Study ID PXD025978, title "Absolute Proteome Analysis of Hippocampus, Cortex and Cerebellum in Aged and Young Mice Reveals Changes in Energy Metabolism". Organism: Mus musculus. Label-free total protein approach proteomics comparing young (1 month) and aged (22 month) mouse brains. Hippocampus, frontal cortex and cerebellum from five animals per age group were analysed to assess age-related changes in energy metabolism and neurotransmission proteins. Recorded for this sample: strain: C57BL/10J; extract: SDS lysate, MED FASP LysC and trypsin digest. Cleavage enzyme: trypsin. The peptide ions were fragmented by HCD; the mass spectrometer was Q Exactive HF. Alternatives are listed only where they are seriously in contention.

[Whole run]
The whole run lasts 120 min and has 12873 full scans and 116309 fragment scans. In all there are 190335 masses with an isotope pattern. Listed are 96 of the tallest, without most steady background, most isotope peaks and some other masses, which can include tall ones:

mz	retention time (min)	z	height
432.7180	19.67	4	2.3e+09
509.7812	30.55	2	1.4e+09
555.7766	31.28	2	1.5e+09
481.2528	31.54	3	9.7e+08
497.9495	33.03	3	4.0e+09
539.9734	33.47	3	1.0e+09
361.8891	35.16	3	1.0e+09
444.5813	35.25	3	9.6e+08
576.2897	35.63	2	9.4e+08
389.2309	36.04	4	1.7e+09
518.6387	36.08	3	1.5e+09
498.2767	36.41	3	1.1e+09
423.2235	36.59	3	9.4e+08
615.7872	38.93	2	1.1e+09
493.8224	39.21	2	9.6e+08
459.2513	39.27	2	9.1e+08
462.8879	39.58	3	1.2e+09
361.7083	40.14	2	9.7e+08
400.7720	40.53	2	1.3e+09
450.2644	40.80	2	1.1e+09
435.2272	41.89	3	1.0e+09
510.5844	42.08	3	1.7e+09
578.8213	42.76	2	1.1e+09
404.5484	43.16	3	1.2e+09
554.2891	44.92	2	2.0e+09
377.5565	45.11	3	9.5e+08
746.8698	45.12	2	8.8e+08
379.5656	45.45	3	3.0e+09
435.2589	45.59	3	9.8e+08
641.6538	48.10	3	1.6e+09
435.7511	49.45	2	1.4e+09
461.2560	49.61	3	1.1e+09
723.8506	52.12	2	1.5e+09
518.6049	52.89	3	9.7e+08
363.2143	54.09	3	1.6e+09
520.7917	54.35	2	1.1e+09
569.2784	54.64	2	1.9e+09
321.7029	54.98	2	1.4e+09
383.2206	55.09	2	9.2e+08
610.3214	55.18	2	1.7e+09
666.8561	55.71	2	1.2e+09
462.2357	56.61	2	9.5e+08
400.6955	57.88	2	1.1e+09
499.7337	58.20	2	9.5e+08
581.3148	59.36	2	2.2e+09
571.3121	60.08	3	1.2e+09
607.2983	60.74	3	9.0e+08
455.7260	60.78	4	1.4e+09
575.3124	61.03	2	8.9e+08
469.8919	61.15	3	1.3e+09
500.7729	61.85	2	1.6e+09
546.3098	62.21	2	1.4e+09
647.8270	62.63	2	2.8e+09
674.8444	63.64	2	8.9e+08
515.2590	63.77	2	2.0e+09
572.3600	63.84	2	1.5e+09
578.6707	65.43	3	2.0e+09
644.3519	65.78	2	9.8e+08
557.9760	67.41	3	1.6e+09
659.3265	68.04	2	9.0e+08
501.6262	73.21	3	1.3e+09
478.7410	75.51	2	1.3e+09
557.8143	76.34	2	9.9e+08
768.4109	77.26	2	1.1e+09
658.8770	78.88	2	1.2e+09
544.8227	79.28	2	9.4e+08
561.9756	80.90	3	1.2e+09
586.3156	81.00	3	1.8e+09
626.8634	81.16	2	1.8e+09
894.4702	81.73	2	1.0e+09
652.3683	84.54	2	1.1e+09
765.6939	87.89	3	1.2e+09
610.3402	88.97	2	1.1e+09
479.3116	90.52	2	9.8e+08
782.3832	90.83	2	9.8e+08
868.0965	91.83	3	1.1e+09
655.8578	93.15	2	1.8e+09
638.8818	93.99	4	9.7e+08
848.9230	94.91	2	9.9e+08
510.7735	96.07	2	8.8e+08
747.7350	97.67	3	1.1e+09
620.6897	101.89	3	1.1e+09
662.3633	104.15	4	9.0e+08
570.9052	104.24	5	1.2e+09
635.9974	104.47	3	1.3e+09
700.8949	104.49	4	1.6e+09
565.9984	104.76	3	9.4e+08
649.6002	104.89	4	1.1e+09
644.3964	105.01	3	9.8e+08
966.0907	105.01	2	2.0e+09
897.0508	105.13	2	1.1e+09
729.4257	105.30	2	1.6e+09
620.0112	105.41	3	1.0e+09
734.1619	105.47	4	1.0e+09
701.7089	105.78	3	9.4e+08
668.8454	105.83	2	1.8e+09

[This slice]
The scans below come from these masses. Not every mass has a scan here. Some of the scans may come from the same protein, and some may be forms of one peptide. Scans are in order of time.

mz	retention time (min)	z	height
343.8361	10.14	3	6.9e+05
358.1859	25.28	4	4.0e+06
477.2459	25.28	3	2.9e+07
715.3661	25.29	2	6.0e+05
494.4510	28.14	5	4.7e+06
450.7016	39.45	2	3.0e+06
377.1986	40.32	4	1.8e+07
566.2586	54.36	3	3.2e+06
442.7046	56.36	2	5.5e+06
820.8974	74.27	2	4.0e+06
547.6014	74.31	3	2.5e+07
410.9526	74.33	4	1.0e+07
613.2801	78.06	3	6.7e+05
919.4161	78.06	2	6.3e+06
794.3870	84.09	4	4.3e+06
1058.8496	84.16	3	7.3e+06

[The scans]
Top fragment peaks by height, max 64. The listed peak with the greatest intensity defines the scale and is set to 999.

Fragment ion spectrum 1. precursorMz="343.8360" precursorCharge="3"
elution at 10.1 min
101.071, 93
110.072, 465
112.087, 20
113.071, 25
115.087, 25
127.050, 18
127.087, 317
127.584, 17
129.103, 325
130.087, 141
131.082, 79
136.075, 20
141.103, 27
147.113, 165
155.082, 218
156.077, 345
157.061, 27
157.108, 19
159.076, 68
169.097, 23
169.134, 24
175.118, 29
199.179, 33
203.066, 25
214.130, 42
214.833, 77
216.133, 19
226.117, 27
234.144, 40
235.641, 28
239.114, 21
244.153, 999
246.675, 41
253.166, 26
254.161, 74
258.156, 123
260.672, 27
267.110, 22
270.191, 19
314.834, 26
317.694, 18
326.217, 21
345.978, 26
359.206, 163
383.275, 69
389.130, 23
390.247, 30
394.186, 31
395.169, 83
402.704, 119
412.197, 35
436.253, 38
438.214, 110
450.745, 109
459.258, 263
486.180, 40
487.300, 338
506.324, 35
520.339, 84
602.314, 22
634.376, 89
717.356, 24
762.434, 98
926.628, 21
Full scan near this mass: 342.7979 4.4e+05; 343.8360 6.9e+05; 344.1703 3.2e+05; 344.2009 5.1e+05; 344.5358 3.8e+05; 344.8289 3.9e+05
Candidates:
* GPASDDPRSK - secure, 99%
Peak labels:
- 147.113: y(1)
- 234.144: y(2)
- 390.247: y(3)
- 487.300: y(4)
- 244.153: y(4)(2+)
- 717.356: y(6)
- 438.214: y(8)(2+)
- 155.082: b(2)
- 226.117: b(3)
- 129.103: y(1)-H2O
- 130.087: y(1)-NH3
- 216.133: y(2)-H2O
- 235.641: y(4)-NH3(2+)
- 394.186: y(7)-NH3(2+)
- 127.087: a(2)
- 131.082: AS-CO internal
- 141.103: PA-CO internal
- 159.076: AS internal
- 169.097: PA internal
- 203.066: SD internal
- 254.161: PR internal
- 389.130: ASDD internal
- 486.180: PASDD internal
- 112.087: Imm-R-NH3

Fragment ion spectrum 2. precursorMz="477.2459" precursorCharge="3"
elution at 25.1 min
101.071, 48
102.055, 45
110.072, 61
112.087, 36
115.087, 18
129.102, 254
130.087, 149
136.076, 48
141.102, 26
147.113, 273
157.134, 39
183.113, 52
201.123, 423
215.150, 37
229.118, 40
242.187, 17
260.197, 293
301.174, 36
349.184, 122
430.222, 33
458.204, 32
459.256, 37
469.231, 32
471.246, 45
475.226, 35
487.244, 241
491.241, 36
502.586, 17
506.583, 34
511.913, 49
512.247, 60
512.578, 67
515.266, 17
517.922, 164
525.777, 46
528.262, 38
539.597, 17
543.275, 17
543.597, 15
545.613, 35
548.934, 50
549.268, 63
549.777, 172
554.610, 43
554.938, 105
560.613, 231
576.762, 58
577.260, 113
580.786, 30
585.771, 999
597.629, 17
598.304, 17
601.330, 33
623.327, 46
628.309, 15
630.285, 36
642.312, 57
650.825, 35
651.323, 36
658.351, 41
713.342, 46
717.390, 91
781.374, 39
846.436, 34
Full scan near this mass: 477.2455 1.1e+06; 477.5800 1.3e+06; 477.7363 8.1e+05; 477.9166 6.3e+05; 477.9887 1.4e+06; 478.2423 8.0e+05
Candidates:
* RLGCGPEGERDIK - secure, 99%
Peak labels:
- 147.113: y(1)
- 260.197: y(2)
- 717.390: y(6)
- 846.436: y(7)
- 430.222: b(4)
- 487.244: b(5)
- 713.342: b(7)
- 528.262: b(10)(2+)
- 585.771: b(11)(2+)
- 642.312: b(12)(2+)
- 129.102: y(1)-H2O
- 130.087: y(1)-NH3
- 242.187: y(2)-H2O
- 628.309: y(12)-H2O(2+)
- 469.231: b(5)-H2O
- 576.762: b(11)-H2O(2+)
- 577.260: b(11)-NH3(2+)
- 471.246: p-H2O(3+)
- 201.123: DI-CO internal
- 229.118: DI internal
- 458.204: GERD internal
- 102.055: Imm-E
- 112.087: Imm-R-NH3

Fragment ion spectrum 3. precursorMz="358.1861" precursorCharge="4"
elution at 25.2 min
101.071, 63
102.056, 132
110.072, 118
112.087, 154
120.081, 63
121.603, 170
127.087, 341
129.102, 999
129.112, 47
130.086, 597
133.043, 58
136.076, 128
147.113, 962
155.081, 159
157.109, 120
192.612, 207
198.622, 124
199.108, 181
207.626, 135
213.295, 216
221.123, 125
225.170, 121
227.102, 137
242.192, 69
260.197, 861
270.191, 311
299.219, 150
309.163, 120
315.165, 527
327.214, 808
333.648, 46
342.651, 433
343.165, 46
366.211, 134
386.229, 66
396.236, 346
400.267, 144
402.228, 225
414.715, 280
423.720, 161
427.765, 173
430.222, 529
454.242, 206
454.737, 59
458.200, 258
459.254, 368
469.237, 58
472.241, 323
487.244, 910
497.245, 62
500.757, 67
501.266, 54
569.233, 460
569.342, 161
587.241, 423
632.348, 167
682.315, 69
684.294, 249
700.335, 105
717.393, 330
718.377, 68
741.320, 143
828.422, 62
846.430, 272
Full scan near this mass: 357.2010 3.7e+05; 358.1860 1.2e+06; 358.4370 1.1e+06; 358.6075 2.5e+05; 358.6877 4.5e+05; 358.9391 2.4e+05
The same neutral mass as scan 2, at another charge and at about the same time. Recurring here: that scan's b(4), b(5), y(1), y(2), y(6) and y(7).
Candidates:
* RLGCGPEGERDIK - secure, 99%
Peak labels:
- 147.113: y(1)
- 260.197: y(2)
- 717.393: y(6)
- 846.430: y(7)
- 423.720: y(7)(2+)
- 472.241: y(8)(2+)
- 315.165: y(8)(3+)
- 500.757: y(9)(2+)
- 270.191: b(2)
- 327.214: b(3)
- 430.222: b(4)
- 487.244: b(5)
- 129.102: y(1)-H2O
- 130.086: y(1)-NH3
- 828.422: y(7)-H2O
- 414.715: y(7)-H2O(2+)
- 127.087: b(2)-NH3(2+)
- 469.237: b(5)-H2O
- 129.112: a(1)
- 299.219: a(3)
- 402.228: a(4)
- 155.081: GP internal
- 199.108: PE-CO internal
- 227.102: PE internal
- 458.200: GERD internal
- 684.294: PEGERD internal
- 102.056: Imm-E
- 112.087: Imm-R-NH3

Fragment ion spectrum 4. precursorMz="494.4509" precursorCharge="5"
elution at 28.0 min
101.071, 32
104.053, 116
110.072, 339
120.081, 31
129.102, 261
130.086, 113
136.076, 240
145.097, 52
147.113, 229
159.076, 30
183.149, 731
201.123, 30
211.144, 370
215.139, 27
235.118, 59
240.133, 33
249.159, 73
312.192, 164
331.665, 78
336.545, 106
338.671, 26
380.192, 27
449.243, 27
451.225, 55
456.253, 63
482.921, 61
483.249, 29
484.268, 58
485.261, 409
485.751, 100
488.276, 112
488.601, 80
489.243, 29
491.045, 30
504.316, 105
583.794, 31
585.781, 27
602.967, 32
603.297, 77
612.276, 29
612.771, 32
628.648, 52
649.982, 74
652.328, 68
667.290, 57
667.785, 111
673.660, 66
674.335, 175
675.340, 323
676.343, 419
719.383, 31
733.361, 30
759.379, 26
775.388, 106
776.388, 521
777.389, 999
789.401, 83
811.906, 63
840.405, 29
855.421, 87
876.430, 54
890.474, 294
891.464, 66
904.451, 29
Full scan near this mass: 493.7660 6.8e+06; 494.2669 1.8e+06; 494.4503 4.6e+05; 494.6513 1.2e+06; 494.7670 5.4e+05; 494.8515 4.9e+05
Candidates: no peptide assigned

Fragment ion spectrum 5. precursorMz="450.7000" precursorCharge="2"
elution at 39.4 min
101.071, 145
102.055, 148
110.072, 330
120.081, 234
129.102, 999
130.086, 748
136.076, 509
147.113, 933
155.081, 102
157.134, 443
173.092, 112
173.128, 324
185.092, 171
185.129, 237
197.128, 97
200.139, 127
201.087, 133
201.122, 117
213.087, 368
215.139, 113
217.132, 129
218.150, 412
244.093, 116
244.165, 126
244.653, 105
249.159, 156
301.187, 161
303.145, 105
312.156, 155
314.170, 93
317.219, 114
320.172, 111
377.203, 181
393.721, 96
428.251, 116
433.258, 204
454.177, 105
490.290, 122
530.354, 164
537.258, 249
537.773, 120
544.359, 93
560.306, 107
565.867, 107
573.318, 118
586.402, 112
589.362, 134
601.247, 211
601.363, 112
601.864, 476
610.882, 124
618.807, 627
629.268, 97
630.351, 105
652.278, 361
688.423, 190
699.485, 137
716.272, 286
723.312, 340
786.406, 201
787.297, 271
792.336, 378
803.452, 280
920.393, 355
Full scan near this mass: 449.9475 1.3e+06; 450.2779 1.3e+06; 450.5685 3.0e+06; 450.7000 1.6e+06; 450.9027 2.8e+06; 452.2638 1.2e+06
Candidates:
* IADFGM(ox)CK - uncertain, 45%
* LADFGM(ox)CK - uncertain, 45%
Peak labels for the leading candidate:
- 147.113: y(1)
- 454.177: y(4)
- 601.247: y(5)
- 716.272: y(6)
- 185.129: b(2)
- 129.102: y(1)-H2O
- 130.086: y(1)-NH3
- 652.278: y(6)-CH4SO
- 723.312: y(7)-CH4SO
- 157.134: a(2)
- 120.081: Imm-F

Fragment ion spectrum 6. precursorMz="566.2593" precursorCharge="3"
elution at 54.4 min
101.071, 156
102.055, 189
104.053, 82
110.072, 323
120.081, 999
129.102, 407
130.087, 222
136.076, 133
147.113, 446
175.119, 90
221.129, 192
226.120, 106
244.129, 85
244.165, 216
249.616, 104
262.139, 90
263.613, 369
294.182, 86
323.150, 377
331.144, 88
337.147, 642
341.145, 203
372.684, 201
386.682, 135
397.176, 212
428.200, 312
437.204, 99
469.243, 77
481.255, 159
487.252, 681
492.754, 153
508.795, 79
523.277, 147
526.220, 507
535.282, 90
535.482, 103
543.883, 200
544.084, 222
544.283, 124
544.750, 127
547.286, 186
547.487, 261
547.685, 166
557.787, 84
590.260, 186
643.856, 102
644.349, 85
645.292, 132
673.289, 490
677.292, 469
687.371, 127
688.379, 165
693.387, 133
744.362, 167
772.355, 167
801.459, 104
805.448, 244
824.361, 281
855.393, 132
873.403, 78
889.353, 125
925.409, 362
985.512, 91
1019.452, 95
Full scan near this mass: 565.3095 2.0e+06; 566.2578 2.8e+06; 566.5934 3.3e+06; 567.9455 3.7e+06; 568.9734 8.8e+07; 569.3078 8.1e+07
Candidates:
* RCHEFVTFSCPGADK - secure, 99%
Peak labels:
- 147.113: y(1)
- 262.139: y(2)
- 487.252: y(5)
- 244.129: y(5)(2+)
- 590.260: y(6)
- 677.292: y(7)
- 824.361: y(8)
- 925.409: y(9)
- 397.176: b(3)
- 526.220: b(4)
- 263.613: b(4)(2+)
- 673.289: b(5)
- 337.147: b(5)(2+)
- 772.355: b(6)
- 386.682: b(6)(2+)
- 873.403: b(7)
- 437.204: b(7)(2+)
- 129.102: y(1)-H2O
- 130.087: y(1)-NH3
- 469.243: y(5)-H2O
- 855.393: b(7)-H2O
- 428.200: b(7)-H2O(2+)
- 645.292: a(5)
- 744.362: a(6)
- 226.120: PGA internal
- 341.145: PGAD internal
- 102.055: Imm-E
- 110.072: Imm-H
- 120.081: Imm-F

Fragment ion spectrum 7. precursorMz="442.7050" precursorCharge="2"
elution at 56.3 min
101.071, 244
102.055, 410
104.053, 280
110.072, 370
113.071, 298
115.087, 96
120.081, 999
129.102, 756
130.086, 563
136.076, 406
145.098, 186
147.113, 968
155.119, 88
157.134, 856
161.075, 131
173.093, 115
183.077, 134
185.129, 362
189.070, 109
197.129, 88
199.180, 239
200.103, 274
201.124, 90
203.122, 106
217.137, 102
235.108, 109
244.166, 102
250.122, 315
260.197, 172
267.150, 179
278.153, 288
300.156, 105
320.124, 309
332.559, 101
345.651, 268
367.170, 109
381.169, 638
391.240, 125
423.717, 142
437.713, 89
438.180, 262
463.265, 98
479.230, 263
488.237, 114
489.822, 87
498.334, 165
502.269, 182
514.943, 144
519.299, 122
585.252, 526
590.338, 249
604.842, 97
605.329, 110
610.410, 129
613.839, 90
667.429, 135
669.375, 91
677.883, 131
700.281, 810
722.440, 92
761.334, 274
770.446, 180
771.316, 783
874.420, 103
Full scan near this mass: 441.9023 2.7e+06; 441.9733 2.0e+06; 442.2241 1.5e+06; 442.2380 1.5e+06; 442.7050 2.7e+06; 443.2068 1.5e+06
Candidates:
* IADFGMCK - uncertain, 50%
* LADFGMCK - uncertain, 50%
Peak labels for the leading candidate:
- 147.113: y(1)
- 250.122: y(2)
- 438.180: y(4)
- 585.252: y(5)
- 700.281: y(6)
- 771.316: y(7)
- 185.129: b(2)
- 300.156: b(3)
- 129.102: y(1)-H2O
- 130.086: y(1)-NH3
- 157.134: a(2)
- 161.075: GM-CO internal
- 189.070: GM internal
- 320.124: DFG internal
- 104.053: Imm-M
- 120.081: Imm-F

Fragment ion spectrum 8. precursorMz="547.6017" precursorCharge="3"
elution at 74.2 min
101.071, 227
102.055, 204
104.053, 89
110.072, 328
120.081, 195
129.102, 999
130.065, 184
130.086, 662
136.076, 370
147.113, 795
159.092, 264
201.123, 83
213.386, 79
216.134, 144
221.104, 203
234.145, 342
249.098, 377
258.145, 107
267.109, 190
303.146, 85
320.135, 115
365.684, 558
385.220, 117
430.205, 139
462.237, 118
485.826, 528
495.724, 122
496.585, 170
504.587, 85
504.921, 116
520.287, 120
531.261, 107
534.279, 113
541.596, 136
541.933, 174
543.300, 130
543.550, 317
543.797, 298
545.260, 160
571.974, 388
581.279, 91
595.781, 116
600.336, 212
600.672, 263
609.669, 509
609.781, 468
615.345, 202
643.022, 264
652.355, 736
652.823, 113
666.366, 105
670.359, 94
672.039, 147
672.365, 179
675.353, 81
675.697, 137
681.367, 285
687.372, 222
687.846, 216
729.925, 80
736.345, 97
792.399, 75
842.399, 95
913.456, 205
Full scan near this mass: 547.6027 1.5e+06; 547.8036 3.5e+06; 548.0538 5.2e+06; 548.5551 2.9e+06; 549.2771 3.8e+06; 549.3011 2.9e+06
Candidates:
* EHAFFRYIDWEK - probable, 90%
Peak labels:
- 147.113: y(1)
- 462.237: y(3)
- 687.846: y(10)(2+)
- 504.587: y(11)(3+)
- 267.109: b(2)
- 129.102: y(1)-H2O
- 130.086: y(1)-NH3
- 258.145: y(2)-H2O
- 249.098: b(2)-H2O
- 320.135: b(3)-H2O
- 581.279: b(9)-H2O(2+)
- 102.055: a(1)
- 541.596: p-H2O(3+)
- 541.933: p-NH3(3+)
- 110.072: Imm-H
- 120.081: Imm-F
- 136.076: Imm-Y
- 159.092: Imm-W
- 504.921: y(11)(3+) iso1

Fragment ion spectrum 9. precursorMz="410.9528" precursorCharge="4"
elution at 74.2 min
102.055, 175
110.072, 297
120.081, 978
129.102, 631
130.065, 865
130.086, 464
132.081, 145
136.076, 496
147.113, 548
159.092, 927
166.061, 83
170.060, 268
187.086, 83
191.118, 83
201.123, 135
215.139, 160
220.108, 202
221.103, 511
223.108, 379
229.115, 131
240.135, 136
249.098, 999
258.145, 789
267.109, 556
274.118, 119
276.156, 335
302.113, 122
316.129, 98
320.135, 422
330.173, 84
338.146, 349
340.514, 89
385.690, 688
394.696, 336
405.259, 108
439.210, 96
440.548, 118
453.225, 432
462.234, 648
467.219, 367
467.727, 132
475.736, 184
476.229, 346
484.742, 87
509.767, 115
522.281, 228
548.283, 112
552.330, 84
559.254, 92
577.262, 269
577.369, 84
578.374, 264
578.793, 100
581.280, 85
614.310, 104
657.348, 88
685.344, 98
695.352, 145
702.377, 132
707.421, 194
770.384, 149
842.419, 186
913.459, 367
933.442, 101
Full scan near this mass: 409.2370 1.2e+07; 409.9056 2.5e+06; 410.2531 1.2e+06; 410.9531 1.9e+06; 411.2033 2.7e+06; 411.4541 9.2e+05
The same neutral mass as scan 8, in a different charge state and at about the same time. Recurring here: scan 8's b(2), y(1) and y(3).
Candidates:
* EHAFFRYIDWEK - secure, 99%
Peak labels:
- 147.113: y(1)
- 276.156: y(2)
- 462.234: y(3)
- 577.262: y(4)
- 578.793: y(8)(2+)
- 267.109: b(2)
- 338.146: b(3)
- 394.696: b(6)(2+)
- 476.229: b(7)(2+)
- 129.102: y(1)-H2O
- 130.086: y(1)-NH3
- 258.145: y(2)-H2O
- 223.108: y(3)-NH3(2+)
- 559.254: y(4)-H2O
- 249.098: b(2)-H2O
- 320.135: b(3)-H2O
- 385.690: b(6)-H2O(2+)
- 933.442: b(7)-H2O
- 467.219: b(7)-H2O(2+)
- 581.280: b(9)-H2O(2+)
- 102.055: a(1)
- 274.118: DW-CO internal
- 302.113: DW internal
- 316.129: WE internal
- 522.281: AFFR internal
- 548.283: RYID internal
- 614.310: FFRY internal
- 110.072: Imm-H
- 120.081: Imm-F
- 136.076: Imm-Y
- 159.092: Imm-W

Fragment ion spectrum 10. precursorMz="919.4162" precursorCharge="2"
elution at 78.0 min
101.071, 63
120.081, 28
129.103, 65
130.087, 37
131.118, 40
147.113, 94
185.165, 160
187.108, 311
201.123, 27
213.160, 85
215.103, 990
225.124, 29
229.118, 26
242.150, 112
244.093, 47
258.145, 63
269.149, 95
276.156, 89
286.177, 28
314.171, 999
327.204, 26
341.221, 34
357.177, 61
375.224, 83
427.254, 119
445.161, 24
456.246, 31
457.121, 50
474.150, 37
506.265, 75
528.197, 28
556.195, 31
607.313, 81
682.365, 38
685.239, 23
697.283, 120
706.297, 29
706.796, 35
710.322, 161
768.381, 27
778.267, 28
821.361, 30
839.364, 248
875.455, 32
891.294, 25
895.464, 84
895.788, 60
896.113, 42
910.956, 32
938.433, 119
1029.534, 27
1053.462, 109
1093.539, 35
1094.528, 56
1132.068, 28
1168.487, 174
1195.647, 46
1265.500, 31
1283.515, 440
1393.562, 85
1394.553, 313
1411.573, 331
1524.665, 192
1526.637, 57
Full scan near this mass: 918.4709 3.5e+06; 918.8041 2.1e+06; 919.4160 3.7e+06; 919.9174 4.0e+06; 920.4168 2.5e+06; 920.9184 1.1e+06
Candidates:
* DVVIQDDDVECTMVEK - secure, 99%
Peak labels:
- 147.113: y(1)
- 276.156: y(2)
- 375.224: y(3)
- 506.265: y(4)
- 607.313: y(5)
- 710.322: y(6)
- 839.364: y(7)
- 938.433: y(8)
- 1053.462: y(9)
- 1168.487: y(10)
- 1283.515: y(11)
- 1411.573: y(12)
- 706.297: y(12)(2+)
- 1524.665: y(13)
- 215.103: b(2)
- 314.171: b(3)
- 427.254: b(4)
- 129.103: y(1)-H2O
- 130.087: y(1)-NH3
- 258.145: y(2)-H2O
- 821.361: y(7)-H2O
- 1265.500: y(11)-H2O
- 1393.562: y(12)-H2O
- 1394.553: y(12)-NH3
- 697.283: y(12)-H2O(2+)
- 187.108: a(2)
- 286.177: a(3)
- 185.165: VI-CO internal
- 201.123: VE-CO internal
- 213.160: VI internal
- 229.118: VE internal
- 242.150: IQ internal
- 244.093: QD internal
- 341.221: VIQ internal
- 357.177: IQD internal
- 445.161: DDDV internal
- 456.246: VIQD internal
- 474.150: QDDD internal
- 101.071: Imm-Q
- 706.796: y(12)(2+) iso1

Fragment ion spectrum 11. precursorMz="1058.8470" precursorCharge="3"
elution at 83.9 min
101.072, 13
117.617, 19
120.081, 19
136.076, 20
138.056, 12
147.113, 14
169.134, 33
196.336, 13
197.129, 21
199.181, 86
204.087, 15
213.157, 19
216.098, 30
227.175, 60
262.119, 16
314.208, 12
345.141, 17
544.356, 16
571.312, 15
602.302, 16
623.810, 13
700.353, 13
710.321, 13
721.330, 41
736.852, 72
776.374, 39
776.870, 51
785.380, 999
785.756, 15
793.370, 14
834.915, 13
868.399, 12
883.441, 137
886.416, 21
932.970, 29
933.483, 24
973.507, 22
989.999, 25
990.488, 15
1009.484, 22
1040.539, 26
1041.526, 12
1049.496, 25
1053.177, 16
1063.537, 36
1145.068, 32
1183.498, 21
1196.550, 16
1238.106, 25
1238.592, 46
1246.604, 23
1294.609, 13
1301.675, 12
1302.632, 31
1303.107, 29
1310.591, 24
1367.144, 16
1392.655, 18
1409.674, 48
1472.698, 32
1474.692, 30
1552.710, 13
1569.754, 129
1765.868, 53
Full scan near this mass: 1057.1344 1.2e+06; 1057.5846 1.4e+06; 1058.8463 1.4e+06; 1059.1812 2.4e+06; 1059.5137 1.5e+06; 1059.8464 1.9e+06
Candidates:
* LLSQEEGEYFNVPVPPEGSEGNEELRQK - secure, 99%
Peak labels:
- 147.113: y(1)
- 544.356: y(4)
- 973.507: y(8)
- 1246.604: y(11)
- 623.810: y(11)(2+)
- 1472.698: y(13)
- 736.852: y(13)(2+)
- 1569.754: y(14)
- 785.380: y(14)(2+)
- 834.915: y(15)(2+)
- 1765.868: y(16)
- 883.441: y(16)(2+)
- 932.970: y(17)(2+)
- 989.999: y(18)(2+)
- 1063.537: y(19)(2+)
- 1145.068: y(20)(2+)
- 1238.106: y(22)(2+)
- 1302.632: y(23)(2+)
- 1367.144: y(24)(2+)
- 1474.692: y(26)(2+)
- 227.175: b(2)
- 314.208: b(3)
- 571.312: b(5)
- 700.353: b(6)
- 886.416: b(8)
- 1196.550: b(10)
- 1310.591: b(11)
- 1409.674: b(12)
- 1552.710: y(14)-NH3
- 776.374: y(14)-H2O(2+)
- 776.870: y(14)-NH3(2+)
- 868.399: b(8)-H2O
- 199.181: a(2)
- 1053.177: p-NH3(3+)
- 169.134: VP-CO internal
- 197.129: VP internal
- 216.098: SQ internal
- 262.119: FN internal
- 345.141: SQE internal
- 101.072: Imm-Q
- 120.081: Imm-F
- 136.076: Imm-Y

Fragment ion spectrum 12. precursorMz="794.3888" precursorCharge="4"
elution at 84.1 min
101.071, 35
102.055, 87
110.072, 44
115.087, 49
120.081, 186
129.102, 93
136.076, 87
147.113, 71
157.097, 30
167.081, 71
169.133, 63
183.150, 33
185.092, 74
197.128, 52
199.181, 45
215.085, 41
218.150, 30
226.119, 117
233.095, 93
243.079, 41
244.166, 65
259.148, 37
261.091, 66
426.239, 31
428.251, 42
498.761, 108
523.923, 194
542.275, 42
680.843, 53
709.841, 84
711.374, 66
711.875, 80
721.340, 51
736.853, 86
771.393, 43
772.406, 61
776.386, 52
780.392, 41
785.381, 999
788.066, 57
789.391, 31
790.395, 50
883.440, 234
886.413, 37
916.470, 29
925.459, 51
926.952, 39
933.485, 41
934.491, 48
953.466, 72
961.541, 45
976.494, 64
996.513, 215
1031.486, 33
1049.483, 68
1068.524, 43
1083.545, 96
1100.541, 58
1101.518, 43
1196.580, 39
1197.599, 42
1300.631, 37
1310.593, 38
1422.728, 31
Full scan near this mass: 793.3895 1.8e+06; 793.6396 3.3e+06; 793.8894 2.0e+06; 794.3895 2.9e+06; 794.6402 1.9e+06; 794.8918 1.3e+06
The same neutral mass as scan 11, in a different charge state and at about the same time. Recurring here: scan 11's b(8), b(11), y(1), y(13)(2+), y(14)(2+) and y(16)(2+).
Candidates:
* LLSQEEGEYFNVPVPPEGSEGNEELRQK - probable, 90%
Peak labels:
- 147.113: y(1)
- 736.853: y(13)(2+)
- 785.381: y(14)(2+)
- 523.923: y(14)(3+)
- 883.440: y(16)(2+)
- 886.413: b(8)
- 1049.483: b(9)
- 1310.593: b(11)
- 129.102: y(1)-H2O
- 199.181: a(2)
- 169.133: VP-CO internal
- 197.128: VP internal
- 101.071: Imm-Q
- 102.055: Imm-E
- 120.081: Imm-F
- 136.076: Imm-Y

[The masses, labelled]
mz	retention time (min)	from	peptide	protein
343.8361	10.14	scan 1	GPASDDPRSK	Prkcb
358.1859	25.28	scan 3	RLGCGPEGERDIK	Prkcb
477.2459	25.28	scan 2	RLGCGPEGERDIK	Prkcb
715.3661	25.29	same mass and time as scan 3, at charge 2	RLGCGPEGERDIK	Prkcb
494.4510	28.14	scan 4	unlabelled	-
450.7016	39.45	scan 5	IADFGM(ox)CK (I or L uncertain)	Prkcb (or a close relative)
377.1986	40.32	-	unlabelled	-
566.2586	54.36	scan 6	RCHEFVTFSCPGADK	Prkcb (or a close relative)
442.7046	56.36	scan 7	IADFGMCK (I or L uncertain)	Prkcb (or a close relative)
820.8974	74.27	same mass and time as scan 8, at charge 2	EHAFFRYIDWEK	Prkcb
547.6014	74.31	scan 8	EHAFFRYIDWEK	Prkcb
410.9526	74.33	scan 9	EHAFFRYIDWEK	Prkcb
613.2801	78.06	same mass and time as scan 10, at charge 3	DVVIQDDDVECTMVEK	Prkcb (or a close relative)
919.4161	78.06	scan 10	DVVIQDDDVECTMVEK	Prkcb (or a close relative)
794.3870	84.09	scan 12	LLSQEEGEYFNVPVPPEGSEGNEELRQK	Prkcb
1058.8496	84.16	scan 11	LLSQEEGEYFNVPVPPEGSEGNEELRQK	Prkcb

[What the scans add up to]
- Scans 1, 2, 3, 5, 6, 7, 8, 9, 10, 11 and 12: 7 peptides of Protein kinase C beta type (Prkcb, P68404). These scans cover residues 77-101, 277-304, 376-391, 482-489 and 583-607 of its 671 residues. 3 of the peptides could also come from a close relative.